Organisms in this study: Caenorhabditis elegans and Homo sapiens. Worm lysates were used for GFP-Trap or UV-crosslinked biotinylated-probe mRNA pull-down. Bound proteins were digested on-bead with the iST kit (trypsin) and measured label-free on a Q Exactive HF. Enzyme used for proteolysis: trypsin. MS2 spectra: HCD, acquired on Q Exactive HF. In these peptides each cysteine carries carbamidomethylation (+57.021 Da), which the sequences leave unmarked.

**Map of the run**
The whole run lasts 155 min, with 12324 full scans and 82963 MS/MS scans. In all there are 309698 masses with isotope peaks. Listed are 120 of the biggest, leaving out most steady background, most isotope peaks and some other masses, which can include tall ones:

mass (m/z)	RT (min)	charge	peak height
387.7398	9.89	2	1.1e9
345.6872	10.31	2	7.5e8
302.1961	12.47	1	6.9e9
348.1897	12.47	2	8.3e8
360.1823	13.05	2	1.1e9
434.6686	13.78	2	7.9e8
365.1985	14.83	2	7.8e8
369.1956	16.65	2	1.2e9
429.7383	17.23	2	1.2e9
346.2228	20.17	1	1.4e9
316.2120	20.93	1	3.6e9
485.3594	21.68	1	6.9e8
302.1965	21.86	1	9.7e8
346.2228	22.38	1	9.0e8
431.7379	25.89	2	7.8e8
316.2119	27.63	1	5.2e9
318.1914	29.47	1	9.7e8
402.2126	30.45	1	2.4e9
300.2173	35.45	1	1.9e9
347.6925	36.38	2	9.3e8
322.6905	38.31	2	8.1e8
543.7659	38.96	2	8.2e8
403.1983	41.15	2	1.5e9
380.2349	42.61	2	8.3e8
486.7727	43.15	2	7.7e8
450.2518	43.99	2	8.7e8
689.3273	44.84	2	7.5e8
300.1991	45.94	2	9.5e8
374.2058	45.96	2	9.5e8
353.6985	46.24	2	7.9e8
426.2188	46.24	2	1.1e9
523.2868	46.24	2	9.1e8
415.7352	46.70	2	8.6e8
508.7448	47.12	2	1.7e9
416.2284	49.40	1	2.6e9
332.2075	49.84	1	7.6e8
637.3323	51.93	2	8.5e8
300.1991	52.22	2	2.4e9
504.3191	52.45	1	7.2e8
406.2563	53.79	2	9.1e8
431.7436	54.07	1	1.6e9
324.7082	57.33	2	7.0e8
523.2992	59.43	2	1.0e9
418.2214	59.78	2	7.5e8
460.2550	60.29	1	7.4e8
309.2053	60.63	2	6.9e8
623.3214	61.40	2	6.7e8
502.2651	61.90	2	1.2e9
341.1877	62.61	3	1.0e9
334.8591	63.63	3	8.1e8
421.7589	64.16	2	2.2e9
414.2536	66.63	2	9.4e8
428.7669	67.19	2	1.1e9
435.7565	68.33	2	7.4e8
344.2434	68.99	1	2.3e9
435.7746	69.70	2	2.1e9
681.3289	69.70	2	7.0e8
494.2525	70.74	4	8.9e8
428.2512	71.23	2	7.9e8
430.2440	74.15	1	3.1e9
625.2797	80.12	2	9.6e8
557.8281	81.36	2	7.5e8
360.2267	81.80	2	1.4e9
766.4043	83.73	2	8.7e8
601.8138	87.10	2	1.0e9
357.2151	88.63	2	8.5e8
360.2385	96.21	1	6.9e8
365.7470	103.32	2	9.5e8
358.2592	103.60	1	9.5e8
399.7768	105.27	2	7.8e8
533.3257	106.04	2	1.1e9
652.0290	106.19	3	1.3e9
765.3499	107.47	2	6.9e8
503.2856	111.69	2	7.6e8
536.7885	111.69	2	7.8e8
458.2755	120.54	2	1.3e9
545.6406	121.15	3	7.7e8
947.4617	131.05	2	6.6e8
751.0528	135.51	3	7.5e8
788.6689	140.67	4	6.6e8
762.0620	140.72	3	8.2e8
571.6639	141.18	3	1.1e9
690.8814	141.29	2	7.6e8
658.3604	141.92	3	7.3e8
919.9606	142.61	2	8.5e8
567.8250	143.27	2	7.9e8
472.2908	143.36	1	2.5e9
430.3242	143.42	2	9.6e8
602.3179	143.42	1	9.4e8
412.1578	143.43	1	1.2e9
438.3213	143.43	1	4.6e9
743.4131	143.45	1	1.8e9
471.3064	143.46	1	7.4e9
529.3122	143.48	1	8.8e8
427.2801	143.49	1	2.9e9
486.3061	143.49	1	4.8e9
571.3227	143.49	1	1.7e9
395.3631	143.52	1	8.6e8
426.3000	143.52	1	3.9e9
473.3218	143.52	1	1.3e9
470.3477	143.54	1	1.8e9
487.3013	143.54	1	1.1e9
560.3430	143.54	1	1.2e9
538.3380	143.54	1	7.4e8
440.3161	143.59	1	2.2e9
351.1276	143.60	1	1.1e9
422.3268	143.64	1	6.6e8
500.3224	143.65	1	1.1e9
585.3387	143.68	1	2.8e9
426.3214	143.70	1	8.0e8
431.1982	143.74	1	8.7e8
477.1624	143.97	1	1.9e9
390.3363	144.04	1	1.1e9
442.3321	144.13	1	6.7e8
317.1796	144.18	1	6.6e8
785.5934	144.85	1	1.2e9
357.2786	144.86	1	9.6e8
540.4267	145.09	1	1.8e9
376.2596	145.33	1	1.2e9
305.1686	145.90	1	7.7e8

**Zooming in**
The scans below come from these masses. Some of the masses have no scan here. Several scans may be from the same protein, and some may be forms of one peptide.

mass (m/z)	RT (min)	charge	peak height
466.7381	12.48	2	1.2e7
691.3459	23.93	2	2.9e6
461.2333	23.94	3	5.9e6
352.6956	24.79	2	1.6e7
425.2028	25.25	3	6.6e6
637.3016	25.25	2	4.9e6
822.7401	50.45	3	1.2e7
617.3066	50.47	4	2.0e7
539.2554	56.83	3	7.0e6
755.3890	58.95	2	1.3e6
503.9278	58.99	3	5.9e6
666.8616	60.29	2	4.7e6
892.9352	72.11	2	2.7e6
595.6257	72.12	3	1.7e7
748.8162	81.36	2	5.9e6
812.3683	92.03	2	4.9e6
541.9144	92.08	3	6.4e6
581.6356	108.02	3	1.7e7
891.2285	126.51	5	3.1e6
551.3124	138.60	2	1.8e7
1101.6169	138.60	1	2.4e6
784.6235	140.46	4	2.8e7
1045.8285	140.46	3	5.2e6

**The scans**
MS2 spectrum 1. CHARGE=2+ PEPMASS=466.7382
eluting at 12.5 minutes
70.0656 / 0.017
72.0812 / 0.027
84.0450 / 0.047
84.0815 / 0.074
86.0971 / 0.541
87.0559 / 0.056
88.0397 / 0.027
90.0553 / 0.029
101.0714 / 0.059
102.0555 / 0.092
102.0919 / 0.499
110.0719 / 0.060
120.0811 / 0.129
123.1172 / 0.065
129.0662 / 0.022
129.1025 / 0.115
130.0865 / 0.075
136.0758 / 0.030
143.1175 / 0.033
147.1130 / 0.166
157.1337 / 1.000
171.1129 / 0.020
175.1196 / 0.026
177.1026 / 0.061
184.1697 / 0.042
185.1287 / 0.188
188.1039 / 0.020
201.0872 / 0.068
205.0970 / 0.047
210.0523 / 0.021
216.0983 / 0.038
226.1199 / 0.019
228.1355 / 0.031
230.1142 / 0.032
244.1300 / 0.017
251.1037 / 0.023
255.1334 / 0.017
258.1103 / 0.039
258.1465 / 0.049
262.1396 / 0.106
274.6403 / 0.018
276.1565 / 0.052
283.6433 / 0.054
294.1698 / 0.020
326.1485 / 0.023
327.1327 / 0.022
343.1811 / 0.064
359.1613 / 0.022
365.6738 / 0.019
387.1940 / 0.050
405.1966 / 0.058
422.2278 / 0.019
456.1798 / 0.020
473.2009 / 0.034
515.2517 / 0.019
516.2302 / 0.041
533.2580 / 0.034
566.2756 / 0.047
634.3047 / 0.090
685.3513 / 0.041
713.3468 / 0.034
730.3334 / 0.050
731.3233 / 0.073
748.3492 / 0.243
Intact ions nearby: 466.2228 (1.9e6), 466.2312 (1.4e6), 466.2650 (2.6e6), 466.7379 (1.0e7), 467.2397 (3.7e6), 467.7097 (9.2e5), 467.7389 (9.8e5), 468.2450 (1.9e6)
Interpretation: AINTQEEK [0.99]
Protein: Spectrin alpha chain (spc-1, G4S034)
Identified fragments:
157.13 a2
86.10 imm L/I
748.35 y6
185.13 b2
147.11 y1
129.10 y1-H2O
102.06 imm E
634.30 y5
130.09 y1-NH3
84.08 imm K-NH3
731.32 y6-NH3
101.07 imm Q
405.20 y3
87.06 imm N
276.16 y2
730.33 y6-H2O
258.15 y2-H2O
84.05 imm E-H2O
516.23 y4-NH3
258.11 internal-QE
216.10 internal-NT
533.26 y4
473.20 internal-NTQE
230.11 internal-TQ
228.14 internal-IN
188.10 internal-NT-CO
515.25 y4-H2O
365.67 y6-H2O++

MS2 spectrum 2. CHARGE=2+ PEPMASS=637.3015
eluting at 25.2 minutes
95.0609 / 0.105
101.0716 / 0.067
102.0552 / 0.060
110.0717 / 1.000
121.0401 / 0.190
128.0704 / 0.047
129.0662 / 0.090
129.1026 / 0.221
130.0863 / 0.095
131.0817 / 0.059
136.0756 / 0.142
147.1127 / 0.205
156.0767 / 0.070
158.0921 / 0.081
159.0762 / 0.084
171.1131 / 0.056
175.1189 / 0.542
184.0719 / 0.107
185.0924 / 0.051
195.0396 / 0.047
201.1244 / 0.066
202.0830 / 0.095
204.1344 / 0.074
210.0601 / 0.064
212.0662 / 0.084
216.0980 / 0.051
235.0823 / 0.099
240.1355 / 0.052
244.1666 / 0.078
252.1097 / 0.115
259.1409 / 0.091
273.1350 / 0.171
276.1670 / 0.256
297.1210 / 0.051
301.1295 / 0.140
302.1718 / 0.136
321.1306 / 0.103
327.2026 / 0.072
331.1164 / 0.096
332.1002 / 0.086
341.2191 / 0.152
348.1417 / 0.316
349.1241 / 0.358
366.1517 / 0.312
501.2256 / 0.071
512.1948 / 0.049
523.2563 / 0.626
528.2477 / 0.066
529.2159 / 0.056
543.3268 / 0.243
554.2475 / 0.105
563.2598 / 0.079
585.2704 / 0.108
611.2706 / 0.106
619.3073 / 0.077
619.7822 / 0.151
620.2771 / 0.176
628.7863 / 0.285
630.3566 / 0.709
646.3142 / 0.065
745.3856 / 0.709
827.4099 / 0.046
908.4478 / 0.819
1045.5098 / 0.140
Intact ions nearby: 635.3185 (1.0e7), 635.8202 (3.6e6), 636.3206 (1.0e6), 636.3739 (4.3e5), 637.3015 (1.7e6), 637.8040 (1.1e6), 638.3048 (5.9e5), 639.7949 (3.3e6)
Interpretation: NNHYDSPAVTR [0.99]
Protein: Spectrin alpha chain (spc-1, G4S034)
Identified fragments:
110.07 imm H
908.45 y8
630.36 y6
745.39 y7
523.26 y9++
175.12 y1
349.12 b3-NH3
348.14 b3-H2O
366.15 b3
628.79 prec-NH3++
276.17 y2
543.33 y5
273.14 internal-HY-CO
136.08 imm Y
1045.51 y9
301.13 internal-HY
252.11 internal-NH
259.14 y2-NH3
212.07 b2-NH3
158.09 y1-NH3
201.12 internal-VT
529.22 b4
171.11 internal-AV
185.09 internal-SP
512.19 b4-NH3

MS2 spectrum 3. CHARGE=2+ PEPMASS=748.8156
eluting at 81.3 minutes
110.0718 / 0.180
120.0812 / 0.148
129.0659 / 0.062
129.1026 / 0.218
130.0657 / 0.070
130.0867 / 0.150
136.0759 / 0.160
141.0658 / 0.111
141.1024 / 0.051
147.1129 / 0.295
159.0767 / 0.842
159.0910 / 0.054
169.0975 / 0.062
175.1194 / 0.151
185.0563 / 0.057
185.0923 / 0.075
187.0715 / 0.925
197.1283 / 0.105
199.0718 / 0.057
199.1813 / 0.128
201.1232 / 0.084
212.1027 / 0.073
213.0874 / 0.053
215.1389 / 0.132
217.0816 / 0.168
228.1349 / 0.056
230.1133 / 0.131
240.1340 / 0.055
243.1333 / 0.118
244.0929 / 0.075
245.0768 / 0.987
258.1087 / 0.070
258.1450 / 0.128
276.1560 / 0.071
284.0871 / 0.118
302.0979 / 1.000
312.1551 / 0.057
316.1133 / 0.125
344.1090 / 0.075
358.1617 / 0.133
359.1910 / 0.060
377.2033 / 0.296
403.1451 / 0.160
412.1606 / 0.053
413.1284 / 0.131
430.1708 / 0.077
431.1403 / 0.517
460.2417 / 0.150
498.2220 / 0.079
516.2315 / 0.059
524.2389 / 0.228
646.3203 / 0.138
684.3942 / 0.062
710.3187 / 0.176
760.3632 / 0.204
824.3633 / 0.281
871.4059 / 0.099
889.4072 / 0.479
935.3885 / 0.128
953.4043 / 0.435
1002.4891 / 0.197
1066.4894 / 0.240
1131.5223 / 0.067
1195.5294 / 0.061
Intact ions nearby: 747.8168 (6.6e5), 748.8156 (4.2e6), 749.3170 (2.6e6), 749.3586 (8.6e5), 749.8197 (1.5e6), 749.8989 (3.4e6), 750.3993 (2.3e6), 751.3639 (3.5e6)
Interpretation: DADEIENWM(ox)TEK [0.99]
Protein: Spectrin alpha chain (spc-1, G4S034)
Identified fragments:
302.10 b3
245.08 internal-DE
187.07 b2
159.08 a2
431.14 b4
889.41 y7-CH4SO
953.40 y7
377.20 y3
147.11 y1
824.36 y6
1066.49 y8
524.24 y4
129.10 y1-H2O
760.36 y6-CH4SO
1002.49 y8-CH4SO
710.32 y5
217.08 internal-DE-CO
403.15 a4
130.09 y1-NH3
460.24 y4-CH4SO
646.32 y5-CH4SO
358.16 internal-DEI
215.14 internal-EI-CO
413.13 b4-H2O
258.15 y2-H2O
935.39 y7-H2O
316.11 internal-ADE
284.09 b3-H2O
243.13 internal-EI
430.17 internal-ENW
244.09 internal-EN
276.16 y2
1195.53 y9
359.19 y3-H2O
159.09 imm W
412.16 internal-ENW-H2O

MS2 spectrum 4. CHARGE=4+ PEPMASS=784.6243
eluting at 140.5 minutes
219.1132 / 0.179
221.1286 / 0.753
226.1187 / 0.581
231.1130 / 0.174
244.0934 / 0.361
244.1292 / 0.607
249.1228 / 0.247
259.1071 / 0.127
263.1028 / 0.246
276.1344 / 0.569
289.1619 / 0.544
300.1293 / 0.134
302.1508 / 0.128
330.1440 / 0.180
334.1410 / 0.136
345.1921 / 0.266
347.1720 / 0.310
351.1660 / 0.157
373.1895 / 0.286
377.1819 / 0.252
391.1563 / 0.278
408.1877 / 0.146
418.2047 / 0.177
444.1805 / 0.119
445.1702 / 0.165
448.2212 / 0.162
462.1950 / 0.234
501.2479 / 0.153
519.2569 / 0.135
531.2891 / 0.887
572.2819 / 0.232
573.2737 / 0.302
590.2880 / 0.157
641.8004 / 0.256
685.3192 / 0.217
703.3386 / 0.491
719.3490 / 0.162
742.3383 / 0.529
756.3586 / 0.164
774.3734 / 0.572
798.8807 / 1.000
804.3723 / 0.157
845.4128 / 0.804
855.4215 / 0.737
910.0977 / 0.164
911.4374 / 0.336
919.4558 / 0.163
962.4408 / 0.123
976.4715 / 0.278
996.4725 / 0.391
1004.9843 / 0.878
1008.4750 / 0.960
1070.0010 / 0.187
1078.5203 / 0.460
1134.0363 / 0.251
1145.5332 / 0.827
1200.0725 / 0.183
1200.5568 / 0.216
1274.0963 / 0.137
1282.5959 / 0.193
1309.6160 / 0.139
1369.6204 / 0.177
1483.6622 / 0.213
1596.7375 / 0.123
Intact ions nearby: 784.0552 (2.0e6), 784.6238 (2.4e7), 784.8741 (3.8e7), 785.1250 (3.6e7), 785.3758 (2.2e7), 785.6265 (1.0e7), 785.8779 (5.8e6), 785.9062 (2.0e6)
Interpretation: AATFQAFDQFGNQLLNSHHYAAGDIENR [0.99]
Protein: Spectrin alpha chain (spc-1, G4S034)
Identified fragments:
798.88 y14++
1008.48 y9
531.29 y4
1004.98 y18++
1145.53 y10
845.41 y8
221.13 internal-TF-CO
855.42 y15++
244.13 b3
226.12 b3-H2O
774.37 y7
276.13 internal-FQ
289.16 y2
742.34 y13++
703.34 y6
1078.52 y19++
996.47 y18-NH3++
244.09 internal-DQ
347.17 internal-FQA
573.27 y10++
373.19 b4-H2O
976.47 y17++
641.80 y11++
377.18 internal-TFQ
1134.04 y20-NH3++
249.12 internal-TF
263.10 internal-FD
572.28 b6-H2O
685.32 y12++
1483.66 y13
1282.60 y11
1070.00 y19-NH3++
219.11 internal-AF
1369.62 y12
418.20 y3
231.11 internal-TF-H2O
756.36 y7-H2O
919.46 y16++
719.35 y19+++
448.22 internal-ATFQ
590.29 b6
501.25 b5-H2O
334.14 internal-AFD
519.26 b5
300.13 internal-GNQ
962.44 b9-H2O

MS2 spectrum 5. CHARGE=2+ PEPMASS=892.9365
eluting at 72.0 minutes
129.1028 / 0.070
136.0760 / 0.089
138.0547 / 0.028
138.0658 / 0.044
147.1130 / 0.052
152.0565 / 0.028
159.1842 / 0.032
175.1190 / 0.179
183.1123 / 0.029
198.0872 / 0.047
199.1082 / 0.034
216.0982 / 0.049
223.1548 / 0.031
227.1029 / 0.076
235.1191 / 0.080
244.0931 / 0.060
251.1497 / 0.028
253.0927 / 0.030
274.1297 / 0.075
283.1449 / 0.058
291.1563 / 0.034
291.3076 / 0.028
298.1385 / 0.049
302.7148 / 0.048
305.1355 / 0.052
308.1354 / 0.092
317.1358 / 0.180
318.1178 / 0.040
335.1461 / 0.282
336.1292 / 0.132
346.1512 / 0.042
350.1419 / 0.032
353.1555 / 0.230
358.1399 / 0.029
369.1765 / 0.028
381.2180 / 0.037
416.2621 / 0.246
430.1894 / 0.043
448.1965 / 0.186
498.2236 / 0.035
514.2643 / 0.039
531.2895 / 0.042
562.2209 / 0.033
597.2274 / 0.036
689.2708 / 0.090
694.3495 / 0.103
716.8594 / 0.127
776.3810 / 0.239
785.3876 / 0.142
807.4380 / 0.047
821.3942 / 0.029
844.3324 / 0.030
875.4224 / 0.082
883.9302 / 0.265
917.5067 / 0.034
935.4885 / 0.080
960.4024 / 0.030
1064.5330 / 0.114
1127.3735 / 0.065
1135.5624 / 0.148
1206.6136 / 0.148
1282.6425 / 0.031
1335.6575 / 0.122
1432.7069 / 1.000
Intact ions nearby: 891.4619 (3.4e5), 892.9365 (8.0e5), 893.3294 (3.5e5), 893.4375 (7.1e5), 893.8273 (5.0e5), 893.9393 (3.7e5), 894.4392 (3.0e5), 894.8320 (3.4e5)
Interpretation: QSHPEAAEQIYDLQR [0.99]
Protein: Spectrin alpha chain (spc-1, G4S034)
Identified fragments:
1432.71 y12
335.15 b3-H2O
883.93 prec-H2O++
416.26 y3
776.38 y13-H2O++
353.16 b3
175.12 y1
1206.61 y10
785.39 y13++
336.13 b3-NH3
716.86 y12++
1335.66 y11
1064.53 y8
694.35 y5
136.08 imm Y
935.49 y7
235.12 internal-HP
227.10 internal-PE
298.14 internal-PEA
216.10 b2
198.09 b2-H2O
807.44 y6
531.29 y4
514.26 y4-NH3
498.22 internal-PEAAE
199.11 internal-PE-CO
562.22 b5-NH3
369.18 internal-PEAA

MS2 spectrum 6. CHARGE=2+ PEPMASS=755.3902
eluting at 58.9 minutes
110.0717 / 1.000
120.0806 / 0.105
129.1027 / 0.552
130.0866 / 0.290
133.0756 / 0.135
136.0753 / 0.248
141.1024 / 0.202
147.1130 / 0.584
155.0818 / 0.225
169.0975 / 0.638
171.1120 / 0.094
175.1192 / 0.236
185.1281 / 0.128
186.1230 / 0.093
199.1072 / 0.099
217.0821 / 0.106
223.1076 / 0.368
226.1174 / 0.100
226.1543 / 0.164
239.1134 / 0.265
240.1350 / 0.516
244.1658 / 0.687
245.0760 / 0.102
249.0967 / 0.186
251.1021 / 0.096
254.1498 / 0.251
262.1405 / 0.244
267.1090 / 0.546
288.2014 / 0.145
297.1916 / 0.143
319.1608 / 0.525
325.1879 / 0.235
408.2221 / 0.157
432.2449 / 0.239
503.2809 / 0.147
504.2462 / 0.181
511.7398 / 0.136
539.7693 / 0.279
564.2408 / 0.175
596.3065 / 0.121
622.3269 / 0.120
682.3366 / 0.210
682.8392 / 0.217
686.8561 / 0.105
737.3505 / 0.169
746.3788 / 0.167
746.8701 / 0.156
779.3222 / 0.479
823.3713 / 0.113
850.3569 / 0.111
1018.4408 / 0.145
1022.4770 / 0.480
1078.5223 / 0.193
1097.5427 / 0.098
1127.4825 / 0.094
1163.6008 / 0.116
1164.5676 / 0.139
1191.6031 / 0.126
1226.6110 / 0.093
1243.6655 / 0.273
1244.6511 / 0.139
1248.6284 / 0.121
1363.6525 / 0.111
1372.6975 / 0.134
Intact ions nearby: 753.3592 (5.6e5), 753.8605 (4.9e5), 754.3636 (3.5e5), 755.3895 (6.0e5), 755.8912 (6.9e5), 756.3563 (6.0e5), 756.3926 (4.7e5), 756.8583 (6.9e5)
Interpretation: HEGVERDLAALGDK [0.99]
Protein: Spectrin alpha chain (spc-1, G4S034)
Identified fragments:
110.07 imm H
147.11 y1
129.10 y1-H2O
267.11 b2
319.16 y3
130.09 y1-NH3
539.77 b10++
1243.67 y12
239.11 a2
262.14 y2
432.24 y4
682.84 b13++ isotope
682.34 b13++
1078.52 b10
249.10 b2-H2O
504.25 b9++
746.38 prec-H2O++
746.87 prec-NH3++
503.28 y5
1372.70 y13
185.13 internal-LA
1191.60 b11
1248.63 b12
596.31 b11++
622.33 y12++
823.37 b7
1363.65 b13
686.86 y13++
171.11 internal-LG

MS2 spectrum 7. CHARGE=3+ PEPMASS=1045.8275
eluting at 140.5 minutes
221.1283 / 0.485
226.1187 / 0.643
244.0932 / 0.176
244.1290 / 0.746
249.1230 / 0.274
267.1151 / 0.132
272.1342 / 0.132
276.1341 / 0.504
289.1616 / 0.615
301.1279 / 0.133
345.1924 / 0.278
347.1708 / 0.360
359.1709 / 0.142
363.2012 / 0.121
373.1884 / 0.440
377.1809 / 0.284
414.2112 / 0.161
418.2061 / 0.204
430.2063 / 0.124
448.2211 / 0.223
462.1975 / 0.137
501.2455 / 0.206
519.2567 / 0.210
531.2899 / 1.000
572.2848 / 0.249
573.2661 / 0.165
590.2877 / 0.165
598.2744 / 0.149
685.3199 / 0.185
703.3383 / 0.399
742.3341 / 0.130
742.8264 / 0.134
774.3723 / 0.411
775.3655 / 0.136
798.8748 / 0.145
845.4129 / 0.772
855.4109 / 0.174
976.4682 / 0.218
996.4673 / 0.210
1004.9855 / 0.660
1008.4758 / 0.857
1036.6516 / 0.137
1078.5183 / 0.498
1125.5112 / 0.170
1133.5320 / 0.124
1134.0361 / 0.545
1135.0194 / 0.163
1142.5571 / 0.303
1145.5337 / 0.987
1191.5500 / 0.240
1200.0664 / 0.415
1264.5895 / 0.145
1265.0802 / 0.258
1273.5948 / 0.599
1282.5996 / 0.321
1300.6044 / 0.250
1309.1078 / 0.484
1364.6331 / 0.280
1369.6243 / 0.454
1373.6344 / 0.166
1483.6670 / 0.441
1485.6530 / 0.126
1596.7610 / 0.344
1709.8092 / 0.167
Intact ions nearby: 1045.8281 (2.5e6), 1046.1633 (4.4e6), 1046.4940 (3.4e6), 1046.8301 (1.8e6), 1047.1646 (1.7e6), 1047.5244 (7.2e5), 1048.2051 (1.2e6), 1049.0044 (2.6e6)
The same neutral mass as scan 4, in a different charge state and at about the same time. Shared peaks include that scan's y12++, y13, y13++, y14++, y15++, y17++, y18++ and y19++.
Interpretation: AATFQAFDQFGNQLLNSHHYAAGDIENR [0.99]
Protein: Spectrin alpha chain (spc-1, G4S034)
Identified fragments:
531.29 y4
1145.53 y10
1008.48 y9
845.41 y8
244.13 b3
1004.99 y18++
226.12 b3-H2O
289.16 y2
1273.59 y22++
1134.04 y20-NH3++
276.13 internal-FQ
1078.52 y19++
221.13 internal-TF-CO
1309.11 y23++
1369.62 y12
1483.67 y13
373.19 b4-H2O
1200.07 y21++
774.37 y7
703.34 y6
347.17 internal-FQA
1596.76 y14
1282.60 y11
1142.56 y20++
377.18 internal-TFQ
1364.63 y24-NH3++
249.12 internal-TF
1265.08 y22-NH3++
1300.60 y23-NH3++
572.28 b6-H2O
1191.55 y21-NH3++
448.22 internal-ATFQ
976.47 y17++
519.26 b5
996.47 y18-NH3++
501.25 b5-H2O
418.21 y3
685.32 y12++
244.09 internal-DQ
855.41 y15++
1709.81 y15
573.27 y10++
590.29 b6
414.21 y8-H2O++
798.87 y14++
1264.59 y11-H2O
359.17 internal-TFQ-H2O
462.20 internal-QAFD
301.13 internal-HY
272.13 y2-NH3
742.33 y13++
1133.53 y20-H2O++

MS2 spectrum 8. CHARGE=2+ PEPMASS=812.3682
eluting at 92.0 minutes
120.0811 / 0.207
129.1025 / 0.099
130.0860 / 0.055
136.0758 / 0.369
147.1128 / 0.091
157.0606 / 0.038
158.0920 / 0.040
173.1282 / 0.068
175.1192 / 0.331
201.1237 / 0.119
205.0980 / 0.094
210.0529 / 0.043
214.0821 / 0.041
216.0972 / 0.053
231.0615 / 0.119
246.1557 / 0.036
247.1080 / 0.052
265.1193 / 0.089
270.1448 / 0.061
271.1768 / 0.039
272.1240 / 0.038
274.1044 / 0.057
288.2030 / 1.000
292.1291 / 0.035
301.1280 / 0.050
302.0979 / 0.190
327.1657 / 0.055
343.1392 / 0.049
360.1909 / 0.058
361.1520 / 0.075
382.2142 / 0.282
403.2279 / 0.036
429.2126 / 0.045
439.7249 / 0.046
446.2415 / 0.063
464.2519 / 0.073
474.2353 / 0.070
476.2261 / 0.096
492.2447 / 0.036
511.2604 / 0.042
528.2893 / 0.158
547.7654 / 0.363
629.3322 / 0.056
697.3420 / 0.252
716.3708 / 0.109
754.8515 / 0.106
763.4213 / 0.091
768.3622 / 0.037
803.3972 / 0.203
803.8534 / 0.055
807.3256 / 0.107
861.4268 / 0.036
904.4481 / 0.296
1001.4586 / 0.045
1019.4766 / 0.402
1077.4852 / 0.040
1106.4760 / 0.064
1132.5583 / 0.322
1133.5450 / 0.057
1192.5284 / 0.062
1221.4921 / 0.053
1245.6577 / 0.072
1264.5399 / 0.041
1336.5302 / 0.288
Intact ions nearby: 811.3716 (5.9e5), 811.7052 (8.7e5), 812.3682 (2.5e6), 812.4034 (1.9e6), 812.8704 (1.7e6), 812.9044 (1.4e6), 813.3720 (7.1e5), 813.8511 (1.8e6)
Interpretation: DDALDSEDFGRDLR [0.99]
Protein: Spectrin alpha chain (spc-1, G4S034)
Identified fragments:
288.20 y2
547.77 y9++
175.12 y1
1336.53 b12
697.34 y12++
120.08 imm F
302.10 b3
231.06 b2
754.85 y13++
476.23 internal-DFGR
205.10 internal-FG
763.42 y6
1192.53 y10-NH3
274.10 a3
803.85 prec-NH3++
1221.49 b11
439.72 y7++
158.09 y1-NH3
271.18 y2-NH3
861.43 y7-NH3
403.23 y3

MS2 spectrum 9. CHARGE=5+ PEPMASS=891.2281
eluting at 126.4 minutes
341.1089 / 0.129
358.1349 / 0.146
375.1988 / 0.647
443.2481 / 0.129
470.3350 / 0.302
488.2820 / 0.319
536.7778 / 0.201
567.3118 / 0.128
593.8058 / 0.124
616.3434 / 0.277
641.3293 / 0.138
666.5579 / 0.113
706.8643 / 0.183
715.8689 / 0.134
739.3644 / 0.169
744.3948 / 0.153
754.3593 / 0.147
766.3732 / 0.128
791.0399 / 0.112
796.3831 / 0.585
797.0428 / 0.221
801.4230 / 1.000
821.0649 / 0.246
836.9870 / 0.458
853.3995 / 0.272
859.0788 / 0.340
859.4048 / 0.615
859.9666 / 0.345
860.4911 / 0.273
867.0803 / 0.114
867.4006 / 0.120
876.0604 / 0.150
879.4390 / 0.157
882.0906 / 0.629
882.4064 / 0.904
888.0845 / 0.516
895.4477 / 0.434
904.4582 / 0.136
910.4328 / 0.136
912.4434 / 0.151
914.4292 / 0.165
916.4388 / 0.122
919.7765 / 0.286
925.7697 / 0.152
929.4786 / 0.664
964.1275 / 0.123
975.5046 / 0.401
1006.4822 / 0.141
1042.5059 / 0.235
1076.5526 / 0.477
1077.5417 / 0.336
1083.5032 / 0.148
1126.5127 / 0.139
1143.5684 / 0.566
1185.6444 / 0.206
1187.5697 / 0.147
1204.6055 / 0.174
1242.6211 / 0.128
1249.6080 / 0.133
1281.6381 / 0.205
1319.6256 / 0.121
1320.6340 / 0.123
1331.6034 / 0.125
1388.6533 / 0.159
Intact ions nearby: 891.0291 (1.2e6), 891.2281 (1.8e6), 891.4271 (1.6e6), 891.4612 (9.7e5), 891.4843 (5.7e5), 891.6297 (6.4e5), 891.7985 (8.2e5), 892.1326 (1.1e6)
Interpretation: HSLLEADIVAHQDRVGEM(ox)NEQADSLLENDQFQGQQIAER at M+2 [0.60]; else H(ox)SLLEADIVAHQDRVGEMNEQADSLLENDQFQGQQIAER at M+2 [0.15]; else HSLLEADIVAH(ox)QDRVGEMNEQADSLLENDQFQGQQIAER at M+2 [0.05]
The fragments leave the site open.
Protein: Spectrin alpha chain (spc-1, G4S034), if the peptide is right
Identified fragments (top candidate):
801.42 y7
929.48 y8
375.20 y3
888.08 b24+++
1076.55 y9
859.08 b23+++
488.28 y4
616.34 y5
797.04 b21+++
1204.61 y10
744.39 y6
925.77 b25+++
912.44 y8-NH3
1187.57 y10-NH3
754.36 b20+++
358.13 internal-NDQ
1006.48 b27+++
443.25 internal-SLLE
766.37 b7
1331.60 b24++
593.81 b11++
1320.63 y11 isotope
1319.63 y11

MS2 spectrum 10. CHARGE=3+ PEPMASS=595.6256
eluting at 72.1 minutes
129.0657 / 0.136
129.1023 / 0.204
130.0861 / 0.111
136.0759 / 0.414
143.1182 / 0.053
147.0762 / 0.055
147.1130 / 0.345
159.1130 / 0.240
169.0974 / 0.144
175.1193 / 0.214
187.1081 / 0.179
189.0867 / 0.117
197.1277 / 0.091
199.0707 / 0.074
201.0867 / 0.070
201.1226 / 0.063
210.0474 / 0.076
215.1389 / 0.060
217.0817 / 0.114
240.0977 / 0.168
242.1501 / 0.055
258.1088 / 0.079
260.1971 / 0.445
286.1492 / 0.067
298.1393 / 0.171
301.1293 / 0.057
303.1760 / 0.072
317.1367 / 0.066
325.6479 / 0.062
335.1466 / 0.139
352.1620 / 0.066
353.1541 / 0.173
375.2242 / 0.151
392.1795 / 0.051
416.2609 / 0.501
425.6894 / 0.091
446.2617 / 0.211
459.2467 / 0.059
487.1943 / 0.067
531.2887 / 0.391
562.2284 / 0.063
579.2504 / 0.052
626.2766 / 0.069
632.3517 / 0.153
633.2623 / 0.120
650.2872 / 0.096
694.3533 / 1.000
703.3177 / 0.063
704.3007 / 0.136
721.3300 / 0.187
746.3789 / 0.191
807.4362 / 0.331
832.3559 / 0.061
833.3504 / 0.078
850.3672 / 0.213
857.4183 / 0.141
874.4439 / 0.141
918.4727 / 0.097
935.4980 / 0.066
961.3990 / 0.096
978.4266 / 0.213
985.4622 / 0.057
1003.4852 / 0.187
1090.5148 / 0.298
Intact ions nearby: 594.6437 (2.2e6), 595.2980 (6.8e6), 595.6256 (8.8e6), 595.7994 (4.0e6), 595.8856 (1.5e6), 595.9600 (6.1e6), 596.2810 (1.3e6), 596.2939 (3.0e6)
Same neutral mass as scan 5, at another charge and at about the same time. The peaks in common include that scan's b3, y1, y3, y4, y5, y6 and y7.
Interpretation: QSHPEAAEQIYDLQR [0.99]
Protein: Spectrin alpha chain (spc-1, G4S034)
Identified fragments:
694.35 y5
416.26 y3
136.08 imm Y
531.29 y4
807.44 y6
175.12 y1
850.37 b8
978.43 b9
721.33 b7
353.15 b3
298.14 internal-PEA
240.10 internal-EQ-H2O
335.15 b3-H2O
704.30 b7-NH3
633.26 b6-NH3
918.47 y7-NH3
961.40 b9-NH3
650.29 b6
425.69 b8++
258.11 internal-EQ
833.35 b8-NH3
199.07 b2-NH3
303.18 y2
201.09 internal-EA
626.28 internal-PEAAEQ
286.15 y2-NH3
317.14 b6-NH3++
352.16 b7-H2O++
935.50 y7
562.23 b5-NH3
703.32 b7-H2O
325.65 b6++
832.36 b8-H2O
459.25 y7-H2O++
242.15 internal-QI
579.25 b5
392.18 internal-IYD
Probable co-eluting peptide: VSEQNWADIK, charge 2, m/z 595.30; its peaks: y1 147.11, b2 187.11, y2 260.20, y3 375.22, y4 446.26, y6 746.38, y7 874.44, y8 1003.49, y9 1090.51

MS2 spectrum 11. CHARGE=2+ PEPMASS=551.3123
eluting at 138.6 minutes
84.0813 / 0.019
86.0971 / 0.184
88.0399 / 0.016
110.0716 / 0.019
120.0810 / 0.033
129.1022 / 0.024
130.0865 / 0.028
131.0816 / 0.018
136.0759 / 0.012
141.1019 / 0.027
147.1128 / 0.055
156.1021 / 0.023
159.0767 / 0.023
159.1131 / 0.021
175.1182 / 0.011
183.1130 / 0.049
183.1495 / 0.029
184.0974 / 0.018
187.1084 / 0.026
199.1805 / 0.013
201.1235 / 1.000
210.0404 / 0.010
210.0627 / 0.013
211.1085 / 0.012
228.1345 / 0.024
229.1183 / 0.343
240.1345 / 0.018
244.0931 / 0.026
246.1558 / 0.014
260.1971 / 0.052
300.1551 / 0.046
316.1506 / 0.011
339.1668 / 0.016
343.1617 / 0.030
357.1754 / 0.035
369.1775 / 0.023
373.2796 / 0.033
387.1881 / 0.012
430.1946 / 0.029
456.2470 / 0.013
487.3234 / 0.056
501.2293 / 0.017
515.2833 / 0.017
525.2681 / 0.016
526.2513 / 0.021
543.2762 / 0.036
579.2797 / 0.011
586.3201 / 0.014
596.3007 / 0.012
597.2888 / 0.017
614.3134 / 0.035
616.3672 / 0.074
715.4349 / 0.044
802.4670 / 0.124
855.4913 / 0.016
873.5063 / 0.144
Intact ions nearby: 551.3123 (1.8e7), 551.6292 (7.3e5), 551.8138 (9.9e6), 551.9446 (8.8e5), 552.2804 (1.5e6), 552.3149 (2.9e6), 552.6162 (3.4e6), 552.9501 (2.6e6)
Interpretation: DLASVENLLK [0.99]
Protein: Spectrin alpha chain (spc-1, G4S034)
Identified fragments:
201.12 a2
229.12 b2
86.10 imm L/I
873.51 y8
802.47 y7
616.37 y5
487.32 y4
147.11 y1
260.20 y2
300.16 b3
715.43 y6
357.18 internal-ENL
373.28 y3
343.16 internal-VEN
430.19 internal-SVEN
130.09 y1-NH3
244.09 internal-EN
187.11 internal-SV
228.13 internal-NL
129.10 y1-H2O
159.08 internal-AS
369.18 b4-H2O
159.11 internal-SV-CO
84.08 imm K-NH3
131.08 internal-AS-CO
597.29 b6-H2O
855.49 y8-H2O
339.17 internal-ENL-H2O
88.04 a1
456.25 internal-VENL
211.11 b2-H2O
387.19 b4
316.15 internal-SVE

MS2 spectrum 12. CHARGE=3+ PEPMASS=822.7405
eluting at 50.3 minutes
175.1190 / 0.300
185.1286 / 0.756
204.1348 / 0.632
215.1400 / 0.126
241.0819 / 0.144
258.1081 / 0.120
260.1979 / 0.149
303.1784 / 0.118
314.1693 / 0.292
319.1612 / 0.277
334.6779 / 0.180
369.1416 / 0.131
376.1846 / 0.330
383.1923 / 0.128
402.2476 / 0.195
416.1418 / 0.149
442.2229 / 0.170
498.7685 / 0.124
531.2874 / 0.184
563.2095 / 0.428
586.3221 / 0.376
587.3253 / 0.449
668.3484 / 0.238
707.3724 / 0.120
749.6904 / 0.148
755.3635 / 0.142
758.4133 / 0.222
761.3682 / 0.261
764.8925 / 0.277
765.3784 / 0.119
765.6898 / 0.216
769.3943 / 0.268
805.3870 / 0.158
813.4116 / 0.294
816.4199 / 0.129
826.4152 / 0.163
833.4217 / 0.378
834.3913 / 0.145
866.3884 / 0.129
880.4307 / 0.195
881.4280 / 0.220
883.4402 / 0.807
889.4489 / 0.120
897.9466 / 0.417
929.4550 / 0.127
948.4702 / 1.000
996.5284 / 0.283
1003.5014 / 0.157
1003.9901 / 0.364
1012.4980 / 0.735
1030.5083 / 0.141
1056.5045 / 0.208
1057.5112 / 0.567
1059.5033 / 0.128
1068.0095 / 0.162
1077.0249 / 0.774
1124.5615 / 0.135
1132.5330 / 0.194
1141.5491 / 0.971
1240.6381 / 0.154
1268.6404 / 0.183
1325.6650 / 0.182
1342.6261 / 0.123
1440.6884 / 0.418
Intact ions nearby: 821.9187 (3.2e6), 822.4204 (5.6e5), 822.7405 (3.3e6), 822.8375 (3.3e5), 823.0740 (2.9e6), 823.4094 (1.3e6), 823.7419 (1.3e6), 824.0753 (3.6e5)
Interpretation: ALEEQTEQREQQLGSAHEVQR [0.99]
Protein: Spectrin alpha chain (spc-1, G4S034)
Identified fragments:
948.47 y16++
1141.55 y19++
883.44 y8
1077.02 y18++
185.13 b2
1012.50 y17++
897.95 y15++
833.42 y14++
1003.99 y17-NH3++
175.12 y1
314.17 b3
996.53 y9
769.39 y13++
761.37 y19+++
668.35 y5
402.25 y3
1132.53 y19-H2O++
531.29 y4
334.68 y5++
442.22 y8++
826.42 y7
1068.01 y18-H2O++
1003.50 y17-H2O++
498.77 y9++
1342.63 b11
258.11 internal-EQ
303.18 y2

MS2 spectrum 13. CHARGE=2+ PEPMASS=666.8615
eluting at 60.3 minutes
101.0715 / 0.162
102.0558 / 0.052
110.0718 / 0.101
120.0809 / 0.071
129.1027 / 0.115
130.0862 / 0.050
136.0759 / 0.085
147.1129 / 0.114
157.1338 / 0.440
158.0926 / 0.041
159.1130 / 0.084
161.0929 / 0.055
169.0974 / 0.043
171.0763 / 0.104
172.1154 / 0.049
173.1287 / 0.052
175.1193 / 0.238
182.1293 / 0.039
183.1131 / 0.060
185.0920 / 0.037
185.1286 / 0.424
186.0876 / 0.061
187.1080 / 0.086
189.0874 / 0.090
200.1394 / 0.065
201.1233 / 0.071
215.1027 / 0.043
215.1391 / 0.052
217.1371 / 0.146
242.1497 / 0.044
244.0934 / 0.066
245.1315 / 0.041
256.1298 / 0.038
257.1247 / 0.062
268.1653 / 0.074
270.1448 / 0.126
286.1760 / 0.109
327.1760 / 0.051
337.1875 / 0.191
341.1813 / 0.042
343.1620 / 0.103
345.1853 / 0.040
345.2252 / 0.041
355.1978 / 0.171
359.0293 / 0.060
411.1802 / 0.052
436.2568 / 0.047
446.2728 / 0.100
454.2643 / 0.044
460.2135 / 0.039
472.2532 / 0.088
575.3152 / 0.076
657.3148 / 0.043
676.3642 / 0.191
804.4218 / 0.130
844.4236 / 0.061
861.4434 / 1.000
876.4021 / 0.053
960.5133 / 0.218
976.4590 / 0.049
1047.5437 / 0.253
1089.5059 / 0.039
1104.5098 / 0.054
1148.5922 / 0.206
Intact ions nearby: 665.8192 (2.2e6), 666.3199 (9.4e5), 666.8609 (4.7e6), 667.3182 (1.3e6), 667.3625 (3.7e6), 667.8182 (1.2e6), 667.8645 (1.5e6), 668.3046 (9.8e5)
Interpretation: ALTSVGQTETAVR [0.99]
Protein: Spectrin alpha chain (spc-1, G4S034)
Identified fragments:
861.44 y8
157.13 a2
185.13 b2
1047.54 y10
175.12 y1
960.51 y9
1148.59 y11
676.36 y6
355.20 b4-H2O
101.07 imm Q
804.42 y7
286.18 b3
171.08 internal-TS-H2O
446.27 y4
189.09 internal-TS
187.11 internal-SV
159.11 internal-SV-CO
575.32 y5
268.17 b3-H2O
844.42 y8-NH3
186.09 internal-GQ
161.09 internal-TS-CO
215.14 internal-LT
102.06 imm E
454.26 b5-H2O
169.10 internal-SV-H2O
158.09 y1-NH3
345.23 y3

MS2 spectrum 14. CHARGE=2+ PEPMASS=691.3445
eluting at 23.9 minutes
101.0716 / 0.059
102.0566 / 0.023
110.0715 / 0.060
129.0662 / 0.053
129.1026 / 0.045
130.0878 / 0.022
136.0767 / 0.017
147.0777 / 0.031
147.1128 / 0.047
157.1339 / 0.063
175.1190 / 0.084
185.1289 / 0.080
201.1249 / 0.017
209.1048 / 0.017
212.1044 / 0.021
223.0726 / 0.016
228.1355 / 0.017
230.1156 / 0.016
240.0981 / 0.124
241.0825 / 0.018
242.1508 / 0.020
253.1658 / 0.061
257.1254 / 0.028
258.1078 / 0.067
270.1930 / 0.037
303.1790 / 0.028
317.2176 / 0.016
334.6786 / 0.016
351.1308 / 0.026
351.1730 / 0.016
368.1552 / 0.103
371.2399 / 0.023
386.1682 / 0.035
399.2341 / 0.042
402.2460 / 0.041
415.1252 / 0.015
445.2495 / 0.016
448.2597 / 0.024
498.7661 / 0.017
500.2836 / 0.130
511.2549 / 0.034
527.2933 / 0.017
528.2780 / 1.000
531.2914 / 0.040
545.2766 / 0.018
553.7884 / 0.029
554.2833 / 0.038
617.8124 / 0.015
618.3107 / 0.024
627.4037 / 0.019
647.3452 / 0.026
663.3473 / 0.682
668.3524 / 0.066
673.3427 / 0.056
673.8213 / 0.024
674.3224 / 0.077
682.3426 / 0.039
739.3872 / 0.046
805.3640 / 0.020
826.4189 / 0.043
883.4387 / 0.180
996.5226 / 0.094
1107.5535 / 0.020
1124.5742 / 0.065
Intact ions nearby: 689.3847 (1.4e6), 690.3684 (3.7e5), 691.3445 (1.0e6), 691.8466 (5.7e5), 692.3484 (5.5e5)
Relative to scan 12, this peptide measures about 1084.53 Da lighter. Recurring here: scan 12's y2, y3, y4, y5, y7, y8, y9 and y9++. Moved by the same mass: that scan's b11 to 258.11 (b2 here).
Interpretation: EQQLGSAHEVQR [0.99]
Protein: Spectrin alpha chain (spc-1, G4S034)
Identified fragments:
883.44 y8
240.10 b2-H2O
368.16 b3-H2O
996.52 y9
175.12 y1
258.11 b2
668.35 y5
1124.57 y10
110.07 imm H
101.07 imm Q
739.39 y6
826.42 y7
402.25 y3
531.29 y4
682.34 prec-H2O++
554.28 y10-NH3++
386.17 b3
553.79 y10-H2O++
303.18 y2
618.31 y11-NH3++
102.06 a1
1107.55 y10-NH3
241.08 b2-NH3
498.77 y9++
230.12 a2
617.81 y11-H2O++

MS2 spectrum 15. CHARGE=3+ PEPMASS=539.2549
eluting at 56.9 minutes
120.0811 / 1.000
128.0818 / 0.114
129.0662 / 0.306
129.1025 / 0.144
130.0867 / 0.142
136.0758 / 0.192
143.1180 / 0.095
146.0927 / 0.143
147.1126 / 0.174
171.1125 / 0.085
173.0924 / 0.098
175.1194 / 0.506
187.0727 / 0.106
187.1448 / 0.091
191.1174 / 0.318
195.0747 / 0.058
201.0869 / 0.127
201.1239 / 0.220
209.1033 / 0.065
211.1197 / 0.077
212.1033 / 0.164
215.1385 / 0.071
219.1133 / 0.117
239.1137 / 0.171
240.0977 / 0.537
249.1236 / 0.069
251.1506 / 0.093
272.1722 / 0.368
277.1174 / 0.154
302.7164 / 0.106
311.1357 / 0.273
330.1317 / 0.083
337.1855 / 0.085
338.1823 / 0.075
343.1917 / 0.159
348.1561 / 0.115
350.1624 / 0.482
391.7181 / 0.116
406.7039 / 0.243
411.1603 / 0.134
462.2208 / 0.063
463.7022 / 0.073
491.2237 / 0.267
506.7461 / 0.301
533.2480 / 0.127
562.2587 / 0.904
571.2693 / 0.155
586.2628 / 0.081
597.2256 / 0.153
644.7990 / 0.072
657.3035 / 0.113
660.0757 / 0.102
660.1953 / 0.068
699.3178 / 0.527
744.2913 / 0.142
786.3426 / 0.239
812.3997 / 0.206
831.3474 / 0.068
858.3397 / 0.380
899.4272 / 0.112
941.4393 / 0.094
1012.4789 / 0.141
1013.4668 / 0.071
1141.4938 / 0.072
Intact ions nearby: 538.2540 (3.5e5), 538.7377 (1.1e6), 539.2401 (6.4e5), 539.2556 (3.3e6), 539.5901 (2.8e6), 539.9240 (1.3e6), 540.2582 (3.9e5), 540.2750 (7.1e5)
Interpretation: QQAFEAELHANSDR [0.99]
Protein: Spectrin alpha chain (spc-1, G4S034)
Identified fragments:
120.08 imm F
562.26 y5
240.10 b2-NH3
699.32 y6
175.12 y1
350.16 y6++
191.12 internal-AF-CO
506.75 y9++
311.14 b3-NH3
491.22 y4
406.70 y7++
786.34 b7-H2O
812.40 y7
239.11 b2-H2O
571.27 y10++
277.12 internal-FE
1012.48 y9
201.09 internal-EA
533.25 prec-H2O+++
219.11 internal-AF
348.16 internal-AFE
657.30 b6-H2O
899.43 b8-H2O
173.09 internal-EA-CO
941.44 y8
251.15 internal-LH
330.13 internal-EAE
586.26 b5-H2O
644.80 y11++
249.12 internal-FE-CO
209.10 internal-HA
462.22 y8-H2O++

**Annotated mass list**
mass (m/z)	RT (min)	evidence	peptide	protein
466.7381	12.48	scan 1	AINTQEEK	spc-1
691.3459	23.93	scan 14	EQQLGSAHEVQR	spc-1
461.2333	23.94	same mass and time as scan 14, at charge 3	EQQLGSAHEVQR	spc-1
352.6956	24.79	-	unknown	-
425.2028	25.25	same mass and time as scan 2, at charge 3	NNHYDSPAVTR	spc-1
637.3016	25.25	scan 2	NNHYDSPAVTR	spc-1
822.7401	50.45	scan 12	ALEEQTEQREQQLGSAHEVQR	spc-1
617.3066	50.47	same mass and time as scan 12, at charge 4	ALEEQTEQREQQLGSAHEVQR	spc-1
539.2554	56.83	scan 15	QQAFEAELHANSDR	spc-1
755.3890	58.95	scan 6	HEGVERDLAALGDK	spc-1
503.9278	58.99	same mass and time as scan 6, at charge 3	HEGVERDLAALGDK	spc-1
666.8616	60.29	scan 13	ALTSVGQTETAVR	spc-1
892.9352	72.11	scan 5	QSHPEAAEQIYDLQR	spc-1
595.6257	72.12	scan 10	QSHPEAAEQIYDLQR	spc-1
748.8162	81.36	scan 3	DADEIENWM(ox)TEK	spc-1
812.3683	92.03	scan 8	DDALDSEDFGRDLR	spc-1
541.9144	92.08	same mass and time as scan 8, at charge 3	DDALDSEDFGRDLR	spc-1
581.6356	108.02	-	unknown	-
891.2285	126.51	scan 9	HSLLEADIVAHQDRVGEM(ox)NEQADSLLENDQFQGQQIAER at M+2 (uncertain)	spc-1, if the peptide is right
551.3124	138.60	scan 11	DLASVENLLK	spc-1
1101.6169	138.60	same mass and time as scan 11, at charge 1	DLASVENLLK	spc-1
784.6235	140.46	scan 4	AATFQAFDQFGNQLLNSHHYAAGDIENR	spc-1
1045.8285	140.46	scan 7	AATFQAFDQFGNQLLNSHHYAAGDIENR	spc-1

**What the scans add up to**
- Scans 1, 2, 3, 4, 5, 6, 7, 8, 10, 11, 12, 13, 14 and 15: 12 peptides of Spectrin alpha chain (spc-1, G4S034). These scans cover residues 1150-1162, 1176-1196, 1212-1225, 1234-1247, 1260-1274, 1351-1378, 1450-1457, 1471-1481, 1516-1527, 1549-1562 and 1646-1655 of its 2427 residues. Scan 9 may belong here too.